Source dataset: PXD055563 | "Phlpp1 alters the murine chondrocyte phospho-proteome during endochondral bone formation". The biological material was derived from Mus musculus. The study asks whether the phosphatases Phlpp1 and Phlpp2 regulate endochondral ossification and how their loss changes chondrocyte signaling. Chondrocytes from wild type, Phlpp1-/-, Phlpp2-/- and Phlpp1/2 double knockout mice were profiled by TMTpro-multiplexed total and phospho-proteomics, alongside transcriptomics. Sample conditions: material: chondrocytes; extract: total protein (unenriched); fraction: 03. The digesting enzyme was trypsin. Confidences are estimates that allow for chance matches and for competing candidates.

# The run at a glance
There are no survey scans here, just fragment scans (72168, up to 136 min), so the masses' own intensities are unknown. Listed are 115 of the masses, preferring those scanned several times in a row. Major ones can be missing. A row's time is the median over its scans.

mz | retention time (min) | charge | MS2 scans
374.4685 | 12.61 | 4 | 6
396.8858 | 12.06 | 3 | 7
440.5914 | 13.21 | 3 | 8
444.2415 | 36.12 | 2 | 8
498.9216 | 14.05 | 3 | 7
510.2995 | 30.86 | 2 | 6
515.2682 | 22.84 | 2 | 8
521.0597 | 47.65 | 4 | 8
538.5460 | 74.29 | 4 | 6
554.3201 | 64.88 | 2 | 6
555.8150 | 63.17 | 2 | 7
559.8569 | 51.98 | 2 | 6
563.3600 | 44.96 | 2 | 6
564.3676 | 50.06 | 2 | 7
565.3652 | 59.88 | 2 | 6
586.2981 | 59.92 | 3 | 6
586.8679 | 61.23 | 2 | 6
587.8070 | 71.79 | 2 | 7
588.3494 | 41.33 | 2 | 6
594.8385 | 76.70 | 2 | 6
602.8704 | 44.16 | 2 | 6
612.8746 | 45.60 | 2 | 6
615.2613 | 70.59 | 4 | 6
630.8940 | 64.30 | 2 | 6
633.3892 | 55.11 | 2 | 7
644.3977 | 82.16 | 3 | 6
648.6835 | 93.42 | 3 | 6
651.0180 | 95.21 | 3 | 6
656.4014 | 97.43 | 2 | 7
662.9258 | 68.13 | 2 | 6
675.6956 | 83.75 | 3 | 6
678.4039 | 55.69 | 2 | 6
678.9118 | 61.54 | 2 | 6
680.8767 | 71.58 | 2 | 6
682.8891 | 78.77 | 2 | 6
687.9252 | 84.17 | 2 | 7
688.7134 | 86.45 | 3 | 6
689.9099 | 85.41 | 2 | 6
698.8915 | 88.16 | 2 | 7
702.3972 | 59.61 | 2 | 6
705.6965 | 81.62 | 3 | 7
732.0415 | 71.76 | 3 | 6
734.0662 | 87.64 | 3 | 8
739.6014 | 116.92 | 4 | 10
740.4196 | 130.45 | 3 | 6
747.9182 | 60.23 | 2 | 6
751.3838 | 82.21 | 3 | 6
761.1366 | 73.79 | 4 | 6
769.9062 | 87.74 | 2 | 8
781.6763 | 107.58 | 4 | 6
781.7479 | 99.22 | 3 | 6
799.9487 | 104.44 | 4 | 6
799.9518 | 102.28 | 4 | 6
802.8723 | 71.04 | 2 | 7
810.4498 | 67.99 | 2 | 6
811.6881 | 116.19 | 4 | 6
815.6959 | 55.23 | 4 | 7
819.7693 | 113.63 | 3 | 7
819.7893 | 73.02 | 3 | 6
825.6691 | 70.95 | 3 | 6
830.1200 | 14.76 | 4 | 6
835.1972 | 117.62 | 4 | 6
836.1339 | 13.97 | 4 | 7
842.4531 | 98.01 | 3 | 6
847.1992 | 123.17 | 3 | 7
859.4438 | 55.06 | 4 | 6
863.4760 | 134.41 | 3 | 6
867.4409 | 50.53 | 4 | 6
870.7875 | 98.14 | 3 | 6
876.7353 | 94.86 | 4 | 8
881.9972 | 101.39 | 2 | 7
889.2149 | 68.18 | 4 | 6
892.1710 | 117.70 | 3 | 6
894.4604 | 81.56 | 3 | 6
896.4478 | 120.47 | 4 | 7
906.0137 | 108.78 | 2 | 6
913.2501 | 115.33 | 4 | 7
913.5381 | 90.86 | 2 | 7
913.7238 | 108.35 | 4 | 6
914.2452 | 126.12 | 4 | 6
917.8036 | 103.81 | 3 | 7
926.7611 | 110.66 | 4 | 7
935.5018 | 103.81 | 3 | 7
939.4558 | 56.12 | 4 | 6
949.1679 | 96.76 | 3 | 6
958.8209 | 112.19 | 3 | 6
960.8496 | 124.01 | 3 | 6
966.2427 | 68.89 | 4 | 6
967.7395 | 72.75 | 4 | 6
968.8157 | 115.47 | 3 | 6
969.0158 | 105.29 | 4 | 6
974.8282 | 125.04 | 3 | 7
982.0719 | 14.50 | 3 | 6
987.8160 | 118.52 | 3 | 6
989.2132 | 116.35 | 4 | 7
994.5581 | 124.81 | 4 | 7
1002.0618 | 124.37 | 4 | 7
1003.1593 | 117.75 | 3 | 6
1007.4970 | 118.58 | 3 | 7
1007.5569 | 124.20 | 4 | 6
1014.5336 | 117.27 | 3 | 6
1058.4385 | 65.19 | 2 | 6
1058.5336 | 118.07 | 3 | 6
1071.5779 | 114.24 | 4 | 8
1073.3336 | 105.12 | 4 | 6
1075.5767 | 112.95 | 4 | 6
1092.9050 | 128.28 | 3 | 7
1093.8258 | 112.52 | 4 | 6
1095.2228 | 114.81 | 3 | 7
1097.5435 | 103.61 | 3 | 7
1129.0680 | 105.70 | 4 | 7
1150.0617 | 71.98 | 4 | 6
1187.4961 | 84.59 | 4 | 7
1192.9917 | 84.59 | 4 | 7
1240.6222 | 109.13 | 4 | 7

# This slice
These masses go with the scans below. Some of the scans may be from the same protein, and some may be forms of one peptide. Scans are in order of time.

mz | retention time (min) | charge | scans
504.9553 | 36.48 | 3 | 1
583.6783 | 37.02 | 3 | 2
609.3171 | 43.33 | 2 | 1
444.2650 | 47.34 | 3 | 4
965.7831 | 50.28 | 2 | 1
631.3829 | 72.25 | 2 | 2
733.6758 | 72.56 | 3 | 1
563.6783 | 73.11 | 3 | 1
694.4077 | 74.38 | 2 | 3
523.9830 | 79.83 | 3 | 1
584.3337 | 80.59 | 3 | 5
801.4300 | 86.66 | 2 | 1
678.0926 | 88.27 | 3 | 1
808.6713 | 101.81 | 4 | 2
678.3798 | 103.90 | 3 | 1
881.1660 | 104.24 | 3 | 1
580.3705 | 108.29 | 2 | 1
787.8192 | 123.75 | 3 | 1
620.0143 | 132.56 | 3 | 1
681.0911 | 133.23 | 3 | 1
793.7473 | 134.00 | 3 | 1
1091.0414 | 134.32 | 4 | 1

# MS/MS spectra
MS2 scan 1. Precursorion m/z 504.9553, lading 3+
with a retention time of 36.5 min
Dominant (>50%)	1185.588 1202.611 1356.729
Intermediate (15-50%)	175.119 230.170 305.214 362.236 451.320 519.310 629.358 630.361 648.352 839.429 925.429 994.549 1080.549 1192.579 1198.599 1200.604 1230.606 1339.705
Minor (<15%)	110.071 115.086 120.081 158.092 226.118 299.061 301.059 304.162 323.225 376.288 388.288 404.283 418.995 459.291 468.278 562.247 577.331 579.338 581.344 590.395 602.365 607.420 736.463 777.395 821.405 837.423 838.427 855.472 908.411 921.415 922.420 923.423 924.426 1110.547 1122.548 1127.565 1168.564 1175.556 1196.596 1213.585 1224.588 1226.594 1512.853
Peak identities: y1 +K(+304.21) at 451.320, y2 +R at 607.420, y3 +E at 736.463, y5 +EE at 994.549, b1 +(+304.21)-V at 404.283, b2 +D at 519.310, b3 +E at 648.352, b4 +E at 777.395, y2-NH3 at 590.395, a1 at 376.288, precursor at 1512.853, tag ion at 305.214
Candidate peptides:
1) (+304.21)-VDEEERK(+304.21) (very likely)

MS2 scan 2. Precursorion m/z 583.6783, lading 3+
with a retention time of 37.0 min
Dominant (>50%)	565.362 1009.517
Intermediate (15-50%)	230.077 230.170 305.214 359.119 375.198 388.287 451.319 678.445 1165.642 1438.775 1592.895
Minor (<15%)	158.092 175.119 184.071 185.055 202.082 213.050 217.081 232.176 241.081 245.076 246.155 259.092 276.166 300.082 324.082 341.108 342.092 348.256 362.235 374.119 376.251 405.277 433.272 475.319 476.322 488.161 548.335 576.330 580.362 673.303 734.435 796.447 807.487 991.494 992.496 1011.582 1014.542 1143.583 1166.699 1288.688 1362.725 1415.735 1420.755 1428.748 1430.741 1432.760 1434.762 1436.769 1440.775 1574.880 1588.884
Peak identities: y1 +K(+304.21) at 451.319, y2 +E at 580.362, y4 +TD at 796.447, b5-H2O++ at 576.330, tag ion at 305.214
Candidate peptides:
1) (+304.21)-SK(+304.21)ETDEK(+304.21) (toss-up)

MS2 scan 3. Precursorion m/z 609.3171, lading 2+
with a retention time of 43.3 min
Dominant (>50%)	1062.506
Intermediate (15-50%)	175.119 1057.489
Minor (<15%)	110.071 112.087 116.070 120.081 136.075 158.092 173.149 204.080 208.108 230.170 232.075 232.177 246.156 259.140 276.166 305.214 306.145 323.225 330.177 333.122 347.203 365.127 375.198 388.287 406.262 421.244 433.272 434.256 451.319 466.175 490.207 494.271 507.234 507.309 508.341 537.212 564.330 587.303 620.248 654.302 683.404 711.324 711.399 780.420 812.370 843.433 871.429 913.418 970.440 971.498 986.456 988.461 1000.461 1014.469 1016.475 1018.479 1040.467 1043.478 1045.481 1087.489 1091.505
Peak identities: y1 +R at 175.119, y2 +T at 276.166, y3 +A at 347.203, y4 +C(+57.02) at 507.234, y5 +F at 654.302, y6 +G at 711.324, y7 +T at 812.370, b1 +(+304.21)-T at 406.262, b2 +T at 507.309, b3 +G at 564.330, b4 +F at 711.399, b5 +C(+57.02) at 871.429, y1-NH3 at 158.092, y2-NH3 at 259.140, y3-NH3 at 330.177, y4-NH3 at 490.207, a4 at 683.404, a5 at 843.433, TGF internal at 306.145, C(+57.02)AT internal at 333.122, GFC(+57.02) internal at 365.127, TGFC(+57.02) internal at 466.175, imm(R-NH3) at 112.087, imm(F) at 120.081, tag ion at 305.214
Candidate peptides:
1) (+304.21)-TTGFC(+57.02)ATR (near certain)

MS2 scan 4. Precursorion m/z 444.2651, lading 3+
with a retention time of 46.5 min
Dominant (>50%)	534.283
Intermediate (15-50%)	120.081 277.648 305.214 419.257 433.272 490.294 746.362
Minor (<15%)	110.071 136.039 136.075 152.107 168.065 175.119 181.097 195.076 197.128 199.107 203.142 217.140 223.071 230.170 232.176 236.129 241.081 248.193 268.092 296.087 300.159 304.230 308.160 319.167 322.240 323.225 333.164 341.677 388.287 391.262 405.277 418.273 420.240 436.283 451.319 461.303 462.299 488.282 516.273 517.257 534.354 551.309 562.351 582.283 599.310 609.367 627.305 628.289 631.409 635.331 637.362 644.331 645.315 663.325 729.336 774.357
Peak identities: none made
Candidate peptides: unassigned

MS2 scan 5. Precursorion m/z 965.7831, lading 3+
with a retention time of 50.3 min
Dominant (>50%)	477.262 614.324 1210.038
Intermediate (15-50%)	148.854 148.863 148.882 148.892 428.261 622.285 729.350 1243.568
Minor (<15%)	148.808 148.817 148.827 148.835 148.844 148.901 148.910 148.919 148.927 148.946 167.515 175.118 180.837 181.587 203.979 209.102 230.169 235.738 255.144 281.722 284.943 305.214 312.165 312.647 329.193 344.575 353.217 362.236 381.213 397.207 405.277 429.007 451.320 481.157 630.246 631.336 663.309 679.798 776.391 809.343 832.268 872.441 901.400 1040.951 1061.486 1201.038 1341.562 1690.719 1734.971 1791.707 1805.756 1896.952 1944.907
Peak identities: y1 +R at 175.118, y3 +GP at 329.193, y4 +V at 428.261, y6 +GE at 614.324, y7 +D at 729.350, y9 +GD at 901.400, y12 +GER at 1243.568, y12++ at 622.285, y13++ +D at 679.798, y21++ at 1040.951, y25++ at 1210.038, b1 +(+304.21)-G at 362.236, b2 +D at 477.262, b4 +PG at 631.336, b7 +PSG at 872.441, y2-NH3 at 255.144, y3-NH3 at 312.165, y13-NH3 at 1341.562, y25-H2O++ at 1201.038, PP(+15.99)GI internal at 381.213, P(+15.99)GIP(+15.99) internal at 397.207, tag ion at 305.214
Candidate peptides:
1) (+304.21)-GDPGPSGPP(+15.99)GIP(+15.99)GDDGERGDDGEVGPR (likely)

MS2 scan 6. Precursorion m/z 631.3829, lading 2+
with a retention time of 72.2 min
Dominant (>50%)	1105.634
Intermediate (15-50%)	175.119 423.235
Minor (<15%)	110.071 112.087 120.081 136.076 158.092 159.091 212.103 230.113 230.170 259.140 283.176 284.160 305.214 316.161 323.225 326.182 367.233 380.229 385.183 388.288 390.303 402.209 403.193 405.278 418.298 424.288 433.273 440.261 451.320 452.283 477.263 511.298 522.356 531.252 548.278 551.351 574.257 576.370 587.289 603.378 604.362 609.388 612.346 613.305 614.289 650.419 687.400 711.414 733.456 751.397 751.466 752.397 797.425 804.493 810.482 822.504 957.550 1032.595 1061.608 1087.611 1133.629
Peak identities: y1 +R at 175.119, y4 +PPA at 440.261, y5 +A at 511.298, y6 +T at 612.346, y7 +V at 711.414, y8 +V at 810.482, b1 +(+304.21)-F at 452.283, b2 +V at 551.351, b3 +V at 650.419, b4 +T at 751.466, b5 +A at 822.504, y1-NH3 at 158.092, y3-NH3 at 326.182, y4-NH3 at 423.235, b4-H2O at 733.456, b5-H2O at 804.493, a1 at 424.288, imm(R-NH3) at 112.087, imm(F) at 120.081, tag ion at 305.214
Candidate peptides:
1) (+304.21)-FVVTAPPAR (near certain)

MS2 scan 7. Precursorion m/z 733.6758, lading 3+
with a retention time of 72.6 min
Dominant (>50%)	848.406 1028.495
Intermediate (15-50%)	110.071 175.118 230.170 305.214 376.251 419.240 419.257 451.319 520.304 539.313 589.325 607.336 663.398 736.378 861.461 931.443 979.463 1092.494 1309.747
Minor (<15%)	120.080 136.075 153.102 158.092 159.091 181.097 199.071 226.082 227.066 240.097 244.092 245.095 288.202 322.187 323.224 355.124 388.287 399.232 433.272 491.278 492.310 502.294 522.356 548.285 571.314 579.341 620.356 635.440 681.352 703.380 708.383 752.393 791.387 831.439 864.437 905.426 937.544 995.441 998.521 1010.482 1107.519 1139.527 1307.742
Peak identities: y1 +R at 175.118, y2 +I at 288.202, y3 +M at 419.240, y4 +E at 548.285, y6 +GW at 791.387, y7 +G at 848.406, y8 +M(+15.99) at 995.441, y9 +P at 1092.494, b1 +(+304.21)-N at 419.257, b2 +T at 520.304, b3 +S at 607.336, b4 +E at 736.378, b5 +Q at 864.437, b6 +D at 979.463, b7 +Q at 1107.519, y1-NH3 at 158.092, y8-CH4SO at 931.443, y9-CH4SO at 1028.495, b2-H2O at 502.294, b3-H2O at 589.325, a2 at 492.310, a3 at 579.341, a4 at 708.383, imm(W) at 159.091, tag ion at 305.214
Candidate peptides:
1) (+304.21)-NTSEQDQPM(+15.99)GGWEMIR (near certain)

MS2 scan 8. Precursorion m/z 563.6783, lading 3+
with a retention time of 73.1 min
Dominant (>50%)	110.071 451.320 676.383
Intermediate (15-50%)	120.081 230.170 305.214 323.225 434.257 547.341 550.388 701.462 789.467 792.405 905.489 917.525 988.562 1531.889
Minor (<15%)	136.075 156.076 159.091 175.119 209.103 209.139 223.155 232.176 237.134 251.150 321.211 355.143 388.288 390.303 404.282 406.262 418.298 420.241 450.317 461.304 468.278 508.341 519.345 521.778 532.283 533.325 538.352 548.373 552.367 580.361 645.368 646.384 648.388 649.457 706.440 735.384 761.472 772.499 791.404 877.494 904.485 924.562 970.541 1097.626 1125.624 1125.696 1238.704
Peak identities: y1 +K(+304.21) at 451.320, y3 +HL at 701.462, y4 +A at 772.499, b1 +(+304.21)-E at 434.257, b2 +I at 547.341, b3 +E at 676.383, b4 +I at 789.467, b5 +Q at 917.525, b6 +A at 988.562, b7 +H at 1125.624, b8 +L at 1238.704, a1 at 406.262, a2 at 519.345, a3 at 648.388, a4 at 761.472, a7 at 1097.626, AH internal at 209.103, HL-CO internal at 223.155, HL internal at 251.150, imm(H) at 110.071, tag ion at 305.214
Candidate peptides:
1) (+304.21)-EIEIQAHLK(+304.21) (near certain)
Likely interfering peptide: (+304.21)-DLSDGIHVVK(+304.21) (3+), giving b2 at 533.325, y2 at 550.388, y3 at 649.457, b4 at 735.384, b5 at 792.405, b6 at 905.489

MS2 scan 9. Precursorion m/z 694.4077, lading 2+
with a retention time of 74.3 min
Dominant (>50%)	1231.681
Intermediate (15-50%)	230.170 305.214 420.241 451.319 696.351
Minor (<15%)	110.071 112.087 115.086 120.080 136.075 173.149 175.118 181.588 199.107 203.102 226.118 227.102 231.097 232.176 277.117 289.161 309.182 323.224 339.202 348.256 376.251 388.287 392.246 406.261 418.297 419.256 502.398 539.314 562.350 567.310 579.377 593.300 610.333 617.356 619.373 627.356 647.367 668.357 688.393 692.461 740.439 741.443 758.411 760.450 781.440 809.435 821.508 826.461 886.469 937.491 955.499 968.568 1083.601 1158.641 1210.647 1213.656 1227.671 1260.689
Peak identities: y1 +R at 175.118, y2 +N at 289.161, y5 +PQL at 627.356, y6 +I at 740.439, b1 +(+304.21)-N at 419.256, b3 +VE at 647.367, b4 +I at 760.450, y5-NH3 at 610.333, a3 at 619.373, imm(R-NH3) at 112.087, tag ion at 305.214, y6 isotope at 741.443
Candidate peptides:
1) (+304.21)-NVEIPQLNR with an M+1 precursor (likely)

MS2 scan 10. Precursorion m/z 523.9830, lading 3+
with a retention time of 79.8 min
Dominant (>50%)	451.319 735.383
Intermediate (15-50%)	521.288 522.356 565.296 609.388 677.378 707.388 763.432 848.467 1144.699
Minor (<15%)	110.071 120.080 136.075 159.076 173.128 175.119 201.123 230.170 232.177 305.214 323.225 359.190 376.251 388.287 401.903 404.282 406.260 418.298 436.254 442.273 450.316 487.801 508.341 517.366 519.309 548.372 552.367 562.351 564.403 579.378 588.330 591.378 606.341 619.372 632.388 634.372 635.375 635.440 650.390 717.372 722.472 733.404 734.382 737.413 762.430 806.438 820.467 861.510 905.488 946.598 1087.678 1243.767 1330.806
Peak identities: y1 +K(+304.21) at 451.319, y2 +A at 522.356, y3 +S at 609.388, y4 +L at 722.472, b1 +(+304.21)-V at 404.282, b2 +D at 519.309, b3 +S at 606.341, b4 +E at 735.383, b5 +I at 848.467, y3-H2O at 591.378, b3-H2O at 588.330, b4-H2O at 717.372, a4 at 707.388, a5 at 820.467, SA internal at 159.076, LS-CO internal at 173.128, LS internal at 201.123, tag ion at 305.214
Candidate peptides:
1) (+304.21)-VDSEILSAK(+304.21) (near certain)

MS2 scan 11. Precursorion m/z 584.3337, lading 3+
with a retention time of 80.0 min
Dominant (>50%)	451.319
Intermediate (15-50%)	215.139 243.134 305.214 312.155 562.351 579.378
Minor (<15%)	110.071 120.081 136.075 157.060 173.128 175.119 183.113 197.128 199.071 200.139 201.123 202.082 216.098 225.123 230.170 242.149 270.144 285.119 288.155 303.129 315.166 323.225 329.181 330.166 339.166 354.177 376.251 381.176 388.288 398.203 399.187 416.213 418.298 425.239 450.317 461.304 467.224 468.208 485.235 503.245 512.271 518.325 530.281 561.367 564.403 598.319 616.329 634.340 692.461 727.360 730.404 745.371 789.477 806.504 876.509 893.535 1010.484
Peak identities: y1 +K(+304.21) at 451.319, y2 +Q at 579.378, y3 +L at 692.461, y4 +N at 806.504, y5 +S at 893.535, b2 +IE at 243.134, b3 +S at 330.166, b5 +LS at 530.281, b7 +SQ at 745.371, y2-H2O at 561.367, y2-NH3 at 562.351, y4-NH3 at 789.477, y5-NH3 at 876.509, b2-H2O at 225.123, b3-H2O at 312.155, b4-H2O at 425.239, b5-H2O at 512.271, b7-H2O at 727.360, a2 at 215.139, SL-CO internal at 173.128, SL-H2O internal at 183.113, SL internal at 201.123, SN internal at 202.082, SQ internal at 216.098, QL internal at 242.149, SLS-H2O internal at 270.144, SSQ-H2O internal at 285.119, SLS internal at 288.155, SSQ internal at 303.129, LSN internal at 315.166, SQL internal at 329.181, LSSQ internal at 416.213, tag ion at 305.214
Candidate peptides:
1) IESLSSQLSNLQK(+304.21) (near certain)

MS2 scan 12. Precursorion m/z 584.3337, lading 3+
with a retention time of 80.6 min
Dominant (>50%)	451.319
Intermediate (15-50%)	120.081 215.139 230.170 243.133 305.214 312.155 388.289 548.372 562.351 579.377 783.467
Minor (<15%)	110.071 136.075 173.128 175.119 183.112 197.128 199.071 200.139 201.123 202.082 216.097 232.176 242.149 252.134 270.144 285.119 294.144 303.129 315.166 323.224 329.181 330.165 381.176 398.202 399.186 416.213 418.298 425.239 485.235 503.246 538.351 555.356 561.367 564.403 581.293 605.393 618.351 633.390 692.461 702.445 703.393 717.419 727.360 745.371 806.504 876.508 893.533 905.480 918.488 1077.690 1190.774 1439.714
Same precursor as scan 11. Shared peaks include that scan's b2, b3, b7, y1, y2, y3, y4 and y5.
Peak identities: y1 +K(+304.21) at 451.319, y2 +Q at 579.377, y3 +L at 692.461, y4 +N at 806.504, y5 +S at 893.533, b2 +IE at 243.133, b3 +S at 330.165, b7 at 745.371, y2-H2O at 561.367, y2-NH3 at 562.351, y5-NH3 at 876.508, b3-H2O at 312.155, b4-H2O at 425.239, b7-H2O at 727.360, a2 at 215.139, SL-CO internal at 173.128, SL-H2O internal at 183.112, SL internal at 201.123, SN internal at 202.082, SQ internal at 216.097, QL internal at 242.149, SSQ-H2O internal at 285.119, SSQ internal at 303.129, LSN internal at 315.166, SQL internal at 329.181, LSSQ internal at 416.213, tag ion at 305.214
Candidate peptides:
1) IESLSSQLSNLQK(+304.21) (near certain)

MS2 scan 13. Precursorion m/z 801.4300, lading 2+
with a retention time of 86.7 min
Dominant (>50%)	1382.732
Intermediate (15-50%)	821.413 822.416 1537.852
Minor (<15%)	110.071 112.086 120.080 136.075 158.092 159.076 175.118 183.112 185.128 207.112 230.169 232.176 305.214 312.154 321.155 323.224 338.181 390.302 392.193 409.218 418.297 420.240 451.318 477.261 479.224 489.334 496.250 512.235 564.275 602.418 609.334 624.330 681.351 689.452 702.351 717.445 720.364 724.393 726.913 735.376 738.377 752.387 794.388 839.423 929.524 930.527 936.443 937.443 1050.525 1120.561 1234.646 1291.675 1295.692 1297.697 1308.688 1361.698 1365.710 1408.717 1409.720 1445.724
Peak identities: y1 +R at 175.118, y2 +Y at 338.181, y3 +A at 409.218, y4 +S at 496.250, y5 +I at 609.334, y6 +E at 738.377, b1 +(+304.21)-L at 418.297, b2 +A at 489.334, b3 +L at 602.418, b4 +D at 717.445, y1-NH3 at 158.092, y2-NH3 at 321.155, y3-NH3 at 392.193, y4-NH3 at 479.224, y6-H2O at 720.364, y7-CH4SO at 821.413, y8-CH4SO at 936.443, y10-CH4SO at 1120.561, b6-CH4SO at 929.524, b10-H2O at 1409.720, a1 at 390.302, a4 at 689.452, imm(R-NH3) at 112.086, imm(Y) at 136.075, tag ion at 305.214, b6-CH4SO isotope at 930.527
Candidate peptides:
1) (+304.21)-LALDM(+15.99)EISAYR (near certain)

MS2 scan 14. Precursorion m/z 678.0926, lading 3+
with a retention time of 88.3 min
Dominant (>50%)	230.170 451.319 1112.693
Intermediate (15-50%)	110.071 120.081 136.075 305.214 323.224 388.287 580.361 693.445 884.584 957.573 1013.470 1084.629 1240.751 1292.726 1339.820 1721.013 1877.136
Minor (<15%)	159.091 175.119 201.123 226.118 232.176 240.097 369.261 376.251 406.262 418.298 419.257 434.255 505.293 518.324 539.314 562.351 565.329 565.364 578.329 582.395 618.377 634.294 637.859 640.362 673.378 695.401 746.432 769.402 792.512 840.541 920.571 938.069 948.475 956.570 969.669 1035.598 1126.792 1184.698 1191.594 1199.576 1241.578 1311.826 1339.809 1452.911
Peak identities: y1 +K(+304.21) at 451.319, y2 +E at 580.361, y3 +I at 693.445, y4 +V at 792.512, y5 +Q at 920.571, y6 +D at 1035.598, b1++ +(+304.21)-K(+304.21) at 369.261, b2 +F at 884.584, b4 +ID at 1112.693, b5 +Q at 1240.751, b6 +V at 1339.820, b7 +I at 1452.911, y2-H2O at 562.351, a3 at 969.669, a6 at 1311.826, imm(F) at 120.081, tag ion at 305.214
Candidate peptides:
1) (+304.21)-K(+304.21)FIDQVIEK(+304.21) (near certain)

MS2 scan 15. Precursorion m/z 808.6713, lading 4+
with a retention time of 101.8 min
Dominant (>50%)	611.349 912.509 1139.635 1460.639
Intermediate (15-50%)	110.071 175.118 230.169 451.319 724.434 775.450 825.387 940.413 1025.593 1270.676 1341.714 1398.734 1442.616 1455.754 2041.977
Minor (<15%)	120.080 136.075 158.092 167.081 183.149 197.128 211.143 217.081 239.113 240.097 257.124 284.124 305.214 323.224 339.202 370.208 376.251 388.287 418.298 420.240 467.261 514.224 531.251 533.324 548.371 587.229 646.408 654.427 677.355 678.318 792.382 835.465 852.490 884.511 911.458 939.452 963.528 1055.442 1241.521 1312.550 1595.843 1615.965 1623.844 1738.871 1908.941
Peak identities: y1 +K(+304.21) at 451.319, y2 +C(+57.02) at 611.349, y3 +I at 724.434, y4 +Q at 852.490, b1 +(+304.21)-D at 420.240, b2 +I at 533.324, b3 +I at 646.408, b4 +E at 775.450, b5 +H at 912.509, b6 +L at 1025.593, b7 +N at 1139.635, b8 +M at 1270.676, b9 +A at 1341.714, b10 +G at 1398.734, b11 +G at 1455.754, b13 +PA at 1623.844, b14 +D at 1738.871, b17 +TSD at 2041.977, y4-NH3 at 835.465, y5-NH3 at 963.528, b15-H2O++ at 911.458, b16-H2O at 1908.941, a5 at 884.511, a13 at 1595.843, PL-CO internal at 183.149, PL internal at 211.143, DT internal at 217.081, QQ internal at 257.124, PAD internal at 284.124, PLQ internal at 339.202, LQQ internal at 370.208, PLQQ internal at 467.261, PADTSD internal at 587.229, imm(H) at 110.071, tag ion at 305.214
Candidate peptides:
1) (+304.21)-DIIEHLNMAGGPADTSDPLQQIC(+57.02)K(+304.21) (near certain)
Likely interfering peptide: (+304.21)-AWDDFFPGSDR (2+), giving y1 at 175.118, y5 at 531.251, b3 at 677.355, y6 at 678.318, b4 at 792.382, y7 at 825.387, b5 at 939.452, y8 at 940.413, y9 at 1055.442, y10 at 1241.521

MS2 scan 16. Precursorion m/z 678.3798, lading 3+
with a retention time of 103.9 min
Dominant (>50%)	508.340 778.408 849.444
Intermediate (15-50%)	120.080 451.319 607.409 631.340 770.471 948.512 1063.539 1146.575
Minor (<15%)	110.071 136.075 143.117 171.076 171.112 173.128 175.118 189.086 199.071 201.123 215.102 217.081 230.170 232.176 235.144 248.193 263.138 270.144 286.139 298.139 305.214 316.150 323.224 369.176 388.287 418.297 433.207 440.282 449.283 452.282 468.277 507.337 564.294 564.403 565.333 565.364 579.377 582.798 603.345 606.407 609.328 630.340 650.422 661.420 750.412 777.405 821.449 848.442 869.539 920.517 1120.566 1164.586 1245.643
Peak identities: y1 +K(+304.21) at 451.319, y2 +G at 508.340, y3 +V at 607.409, y4 +Y at 770.471, y5 +V at 869.539, b1 +(+304.21)-Y at 468.277, b2 +Y at 631.340, b3 +F at 778.408, b4 +A at 849.444, b5 +V at 948.512, b6 +D at 1063.539, b7 +T at 1164.586, b7-H2O at 1146.575, b8-H2O at 1245.643, a1 at 440.282, a2 at 603.345, a3 at 750.412, a4 at 821.449, a5 at 920.517, AV-CO internal at 143.117, AV internal at 171.112, TV-CO internal at 173.128, DT-CO internal at 189.086, DT-H2O internal at 199.071, TV internal at 201.123, VD internal at 215.102, DT internal at 217.081, VY-CO internal at 235.144, VY internal at 263.138, AVD internal at 286.139, VDT-H2O internal at 298.139, VDT internal at 316.150, FAVD internal at 433.207, imm(F) at 120.080, imm(Y) at 136.075, tag ion at 305.214
Candidate peptides:
1) (+304.21)-YYFAVDTVYVGK(+304.21) (near certain)

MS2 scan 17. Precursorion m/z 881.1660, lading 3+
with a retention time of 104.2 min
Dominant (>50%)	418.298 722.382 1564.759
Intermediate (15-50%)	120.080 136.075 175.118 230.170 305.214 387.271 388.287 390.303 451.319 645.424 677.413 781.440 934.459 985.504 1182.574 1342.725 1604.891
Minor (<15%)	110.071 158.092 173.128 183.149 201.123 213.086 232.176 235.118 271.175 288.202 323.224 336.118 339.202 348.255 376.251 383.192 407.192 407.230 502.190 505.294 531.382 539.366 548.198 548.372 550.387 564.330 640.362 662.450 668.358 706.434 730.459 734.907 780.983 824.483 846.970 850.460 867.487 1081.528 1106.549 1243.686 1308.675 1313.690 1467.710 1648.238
Peak identities: y1 +R at 175.118, y2 +L at 288.202, y3 +V at 387.271, y6 +YGD at 722.382, y8 +PD at 934.459, y9 +F at 1081.528, y10 +T at 1182.574, y13 +GLD at 1467.710, y14 +P at 1564.759, b1 +(+304.21)-L at 418.298, b2 +I at 531.382, b3 +N at 645.424, b4++ +K(+304.21) at 539.366, b8++ at 730.459, b9++ +T at 780.983, y1-NH3 at 158.092, y2-NH3 at 271.175, a1 at 390.303, PD internal at 213.086, DYG internal at 336.118, PGLD internal at 383.192, PDYGD internal at 548.198, imm(F) at 120.080, imm(Y) at 136.075, tag ion at 305.214
Candidate peptides:
1) (+304.21)-LINK(+304.21)PGLDTFPDYGDVLR (near certain)

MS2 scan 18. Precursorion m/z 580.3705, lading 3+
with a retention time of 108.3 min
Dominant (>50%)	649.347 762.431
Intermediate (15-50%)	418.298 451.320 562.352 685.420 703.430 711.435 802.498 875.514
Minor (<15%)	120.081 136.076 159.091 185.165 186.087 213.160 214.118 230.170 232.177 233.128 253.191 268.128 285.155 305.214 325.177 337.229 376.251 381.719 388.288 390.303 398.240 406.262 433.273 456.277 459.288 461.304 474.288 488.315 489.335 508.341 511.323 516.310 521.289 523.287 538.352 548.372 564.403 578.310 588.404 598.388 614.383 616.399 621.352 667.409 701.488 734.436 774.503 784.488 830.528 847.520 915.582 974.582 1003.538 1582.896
Peak identities: y1 +K(+304.21) at 451.320, y2 +Y at 614.383, y3 +P at 711.435, y7++ at 562.352, b1 +(+304.21)-L at 418.298, b3 +PT at 616.399, b4 +S at 703.430, b5 +V at 802.498, b6 +L at 915.582, b3-H2O at 598.388, b4-H2O at 685.420, b5-H2O at 784.488, a1 at 390.303, a3 at 588.404, a5 at 774.503, imm(Y) at 136.076, tag ion at 305.214
Candidate peptides:
1) (+304.21)-LPTSVLLPYK(+304.21) (near certain)

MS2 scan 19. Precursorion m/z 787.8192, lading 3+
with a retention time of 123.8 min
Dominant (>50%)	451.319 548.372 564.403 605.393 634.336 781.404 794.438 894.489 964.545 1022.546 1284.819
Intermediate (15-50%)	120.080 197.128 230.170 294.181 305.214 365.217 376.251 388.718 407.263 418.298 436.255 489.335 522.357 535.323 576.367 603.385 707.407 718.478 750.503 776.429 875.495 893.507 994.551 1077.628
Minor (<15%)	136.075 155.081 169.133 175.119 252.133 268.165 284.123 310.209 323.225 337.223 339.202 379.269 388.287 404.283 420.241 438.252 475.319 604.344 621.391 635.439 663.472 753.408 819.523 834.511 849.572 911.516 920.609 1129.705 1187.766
Peak identities: y1 +K(+304.21) at 451.319, y2 +L at 564.403, y3 +V at 663.472, y4 +S at 750.503, y5 +V at 849.572, y6 +A at 920.609, y9 +PGL at 1187.766, y10 +P at 1284.819, b1 +(+304.21)-A at 376.251, b2 +L at 489.335, b3 +S at 576.367, b4 +M at 707.407, b5 +S at 794.438, b6 +V at 893.507, b7 +A at 964.545, b8 +L at 1077.628, b5-H2O at 776.429, b6-H2O at 875.495, a3 at 548.372, PG internal at 155.081, PPG internal at 252.133, PGL internal at 268.165, PGLA internal at 339.202, LPPG internal at 365.217, PPGLA internal at 436.255, PPGLAV internal at 535.323, tag ion at 305.214
Candidate peptides:
1) (+304.21)-ALSMSVALPPGLAVSVLK(+304.21) (near certain)
Likely interfering peptide: (+304.21)-DVDFIQPPVLLTLGPK(+304.21) (3+), giving y3 at 605.393, b3 at 634.336, y4 at 718.478, b4 at 781.404, y5 at 819.523, b5 at 894.489, b6 at 1022.546

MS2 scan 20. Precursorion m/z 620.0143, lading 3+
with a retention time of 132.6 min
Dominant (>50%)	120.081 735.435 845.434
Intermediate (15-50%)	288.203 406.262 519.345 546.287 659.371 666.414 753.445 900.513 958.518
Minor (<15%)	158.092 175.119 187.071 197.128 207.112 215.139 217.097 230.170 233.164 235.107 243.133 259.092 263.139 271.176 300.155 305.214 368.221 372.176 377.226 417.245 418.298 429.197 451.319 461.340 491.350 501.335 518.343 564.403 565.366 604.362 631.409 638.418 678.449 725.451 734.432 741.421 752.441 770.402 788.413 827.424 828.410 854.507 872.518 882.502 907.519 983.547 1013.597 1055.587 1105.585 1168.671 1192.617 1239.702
Peak identities: y1 +R at 175.119, y2 +L at 288.203, y3 +E at 417.245, y4 +E at 546.287, y5 +I at 659.371, y6 +E at 788.413, y7 +G at 845.434, y8 +L at 958.518, y9 +F at 1105.585, y10 +S at 1192.617, b1 +(+304.21)-T at 406.262, b2 +L at 519.345, b3 +F at 666.414, b4 +S at 753.445, b5 +F at 900.513, b6 +L at 1013.597, y1-NH3 at 158.092, y2-NH3 at 271.176, y6-H2O at 770.402, y7-H2O at 827.424, y7-NH3 at 828.410, b2-H2O at 501.335, b4-H2O at 735.435, b5-H2O at 882.502, a2 at 491.350, a3 at 638.418, a4 at 725.451, a5 at 872.518, GE internal at 187.071, FS-CO internal at 207.112, EI-CO internal at 215.139, FS-H2O internal at 217.097, FS internal at 235.107, EI internal at 243.133, EE internal at 259.092, LGE internal at 300.155, EIE internal at 372.176, GEIE internal at 429.197, imm(F) at 120.081, tag ion at 305.214
Candidate peptides:
1) (+304.21)-TLFSFLGEIEELR (near certain)

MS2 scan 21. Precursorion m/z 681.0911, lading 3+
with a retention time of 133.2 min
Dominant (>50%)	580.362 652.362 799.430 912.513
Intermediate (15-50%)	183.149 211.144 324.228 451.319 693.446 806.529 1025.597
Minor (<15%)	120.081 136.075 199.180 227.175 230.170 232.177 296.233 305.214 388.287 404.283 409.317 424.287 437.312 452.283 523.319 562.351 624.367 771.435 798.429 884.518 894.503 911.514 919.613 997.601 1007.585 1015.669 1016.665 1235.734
Peak identities: y1 +K(+304.21) at 451.319, y2 +E at 580.362, y3 +I at 693.446, y4 +L at 806.529, y5 +L at 919.613, y6 +P at 1016.665, b1 +(+304.21)-F at 452.283, b2 +A at 523.319, b3 +E at 652.362, b4 +F at 799.430, b5 +L at 912.513, b6 +L at 1025.597, b8 +PL at 1235.734, y2-H2O at 562.351, b5-H2O at 894.503, b6-H2O at 1007.585, a1 at 424.287, a3 at 624.367, a4 at 771.435, a5 at 884.518, a6 at 997.601, LP-CO internal at 183.149, LL-CO internal at 199.180, LP internal at 211.144, LL internal at 227.175, LLP internal at 324.228, LLPL internal at 437.312, imm(F) at 120.081, tag ion at 305.214
Candidate peptides:
1) (+304.21)-FAEFLLPLLIEK(+304.21) (near certain)

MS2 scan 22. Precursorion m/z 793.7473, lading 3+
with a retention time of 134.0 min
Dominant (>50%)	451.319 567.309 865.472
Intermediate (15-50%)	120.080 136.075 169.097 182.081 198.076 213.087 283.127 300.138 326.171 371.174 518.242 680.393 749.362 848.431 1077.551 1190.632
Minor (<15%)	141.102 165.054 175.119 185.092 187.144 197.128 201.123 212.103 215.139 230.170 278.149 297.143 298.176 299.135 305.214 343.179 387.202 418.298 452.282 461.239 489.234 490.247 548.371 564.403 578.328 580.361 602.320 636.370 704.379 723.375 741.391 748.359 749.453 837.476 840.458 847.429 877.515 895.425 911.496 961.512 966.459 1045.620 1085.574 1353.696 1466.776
Peak identities: y1 +Y at 182.081, y2 +T at 283.127, b1 +(+304.21)-F at 452.282, b2 +D at 567.309, b3 +I at 680.393, b5 +NA at 865.472, b7 +PD at 1077.551, b8 +L at 1190.632, b9 +Y at 1353.696, b10 +I at 1466.776, a5 at 837.476, AP-CO internal at 141.102, AP internal at 169.097, PD-CO internal at 185.092, IT-CO internal at 187.144, IT-H2O internal at 197.128, PD internal at 213.087, IT internal at 215.139, PAM internal at 300.138, PDL internal at 326.171, PAMA internal at 371.174, PDLY internal at 489.234, PAMAF internal at 518.242, PDLYI internal at 602.320, imm(F) at 120.080, imm(Y) at 136.075, tag ion at 305.214
Candidate peptides:
1) (+304.21)-FDINAPDLYIPAMAFITY (near certain)

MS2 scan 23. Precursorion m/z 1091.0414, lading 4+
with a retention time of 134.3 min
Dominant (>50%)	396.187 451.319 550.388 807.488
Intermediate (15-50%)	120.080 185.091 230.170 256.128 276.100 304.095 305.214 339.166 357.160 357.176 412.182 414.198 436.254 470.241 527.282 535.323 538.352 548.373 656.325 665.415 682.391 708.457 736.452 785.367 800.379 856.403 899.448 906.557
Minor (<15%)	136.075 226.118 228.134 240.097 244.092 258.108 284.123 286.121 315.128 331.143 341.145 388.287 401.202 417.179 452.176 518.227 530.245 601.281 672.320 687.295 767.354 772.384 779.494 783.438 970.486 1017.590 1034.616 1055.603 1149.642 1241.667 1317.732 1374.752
Peak identities: y1 +K(+304.21) at 451.319, y2 +V at 550.388, y3 +D at 665.415, y4 +A at 736.452, y5 +A at 807.488, y6 +V at 906.557, y7 +Q at 1034.616, y8 +D at 1149.642, y10 +PA at 1317.732, y11 +G at 1374.752, b2 +(+42.01)-AA at 185.091, b3 +A at 256.128, b4 +T at 357.176, b5 +G at 414.198, b6 +L at 527.282, b7 +E at 656.325, b8 +E at 785.367, b9 +A at 856.403, y7-NH3 at 1017.590, b4-H2O at 339.166, b5-H2O at 396.187, b8-H2O at 767.354, a3 at 228.134, GPA internal at 226.118, QE-H2O internal at 240.097, QD internal at 244.092, QE internal at 258.108, EGP internal at 284.123, PMG internal at 286.121, QEG internal at 315.128, LC(+57.02)G internal at 331.143, GPAD internal at 341.145, APMG internal at 357.160, TGLE internal at 401.202, QEGP internal at 412.182, PMGAL internal at 470.241, imm(F) at 120.080, tag ion at 305.214
Candidate peptides:
1) (+42.01)-AAATGLEEAVAPMGALC(+57.02)GLVQDFVMGQQEGPADQVAADVK(+304.21) (very likely)

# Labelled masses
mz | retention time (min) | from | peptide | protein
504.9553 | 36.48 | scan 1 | (+304.21)-VDEEERK(+304.21) | Parn
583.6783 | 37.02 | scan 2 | (+304.21)-SK(+304.21)ETDEK(+304.21) (uncertain) | Srek1 (or a close relative), if the peptide is right
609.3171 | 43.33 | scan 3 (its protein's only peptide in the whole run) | (+304.21)-TTGFC(+57.02)ATR | Col5a1 (rests on one peptide)
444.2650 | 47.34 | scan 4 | unknown | -
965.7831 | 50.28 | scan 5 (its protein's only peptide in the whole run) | (+304.21)-GDPGPSGPP(+15.99)GIP(+15.99)GDDGERGDDGEVGPR (uncertain) | Col5a1, if the peptide is right (rests on one peptide)
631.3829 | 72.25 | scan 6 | (+304.21)-FVVTAPPAR | Cggbp1
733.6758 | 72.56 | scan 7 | (+304.21)-NTSEQDQPM(+15.99)GGWEMIR | Lmnb1
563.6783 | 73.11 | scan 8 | (+304.21)-EIEIQAHLK(+304.21) | Aurkb
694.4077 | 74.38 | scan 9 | (+304.21)-NVEIPQLNR with an M+1 precursor (uncertain) | Mms19, if the peptide is right
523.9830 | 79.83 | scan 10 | (+304.21)-VDSEILSAK(+304.21) | Mms19
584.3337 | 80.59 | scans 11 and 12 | IESLSSQLSNLQK(+304.21) | Lmnb1
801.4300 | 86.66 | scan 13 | (+304.21)-LALDM(+15.99)EISAYR | Lmnb1 (or a close relative)
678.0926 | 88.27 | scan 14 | (+304.21)-K(+304.21)FIDQVIEK(+304.21) | Parn
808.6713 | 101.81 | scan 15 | (+304.21)-DIIEHLNMAGGPADTSDPLQQIC(+57.02)K(+304.21) | Nup62
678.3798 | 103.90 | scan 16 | (+304.21)-YYFAVDTVYVGK(+304.21) | Yif1b
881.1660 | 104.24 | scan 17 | (+304.21)-LINK(+304.21)PGLDTFPDYGDVLR | Daxx
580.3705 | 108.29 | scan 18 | (+304.21)-LPTSVLLPYK(+304.21) | Mms19
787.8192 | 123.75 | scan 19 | (+304.21)-ALSMSVALPPGLAVSVLK(+304.21) | Mms19
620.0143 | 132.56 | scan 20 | (+304.21)-TLFSFLGEIEELR | Srek1
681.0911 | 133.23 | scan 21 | (+304.21)-FAEFLLPLLIEK(+304.21) | Mms19
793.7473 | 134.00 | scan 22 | (+304.21)-FDINAPDLYIPAMAFITY | Yif1b
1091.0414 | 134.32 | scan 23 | (+42.01)-AAATGLEEAVAPMGALC(+57.02)GLVQDFVMGQQEGPADQVAADVK(+304.21) | Mms19

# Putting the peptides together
- Scans 1 and 14: 2 peptides of Poly(A)-specific ribonuclease PARN (Parn, Q8VDG3). These scans cover residues 172-180 and 237-243 of its 624 residues.
- Scans 7, 11, 12 and 13: 3 peptides of Lamin-B1 (Lmnb1, P14733). These scans cover residues 301-313, 369-379 and 459-474 of its 588 residues. 1 of the peptides could also come from a close relative.
- Scans 10, 18, 19, 21 and 23: 5 peptides of MMS19 nucleotide excision repair protein homolog (Mms19, Q9D071). These scans cover residues 2-41, 116-133, 256-276 and 985-994 of its 1031 residues. Scan 9 may belong here too.
- Scans 16 and 22: 2 peptides of Protein YIF1B (Yif1b, Q9CX30). These scans cover residues 108-119 and 147-164 of its 311 residues.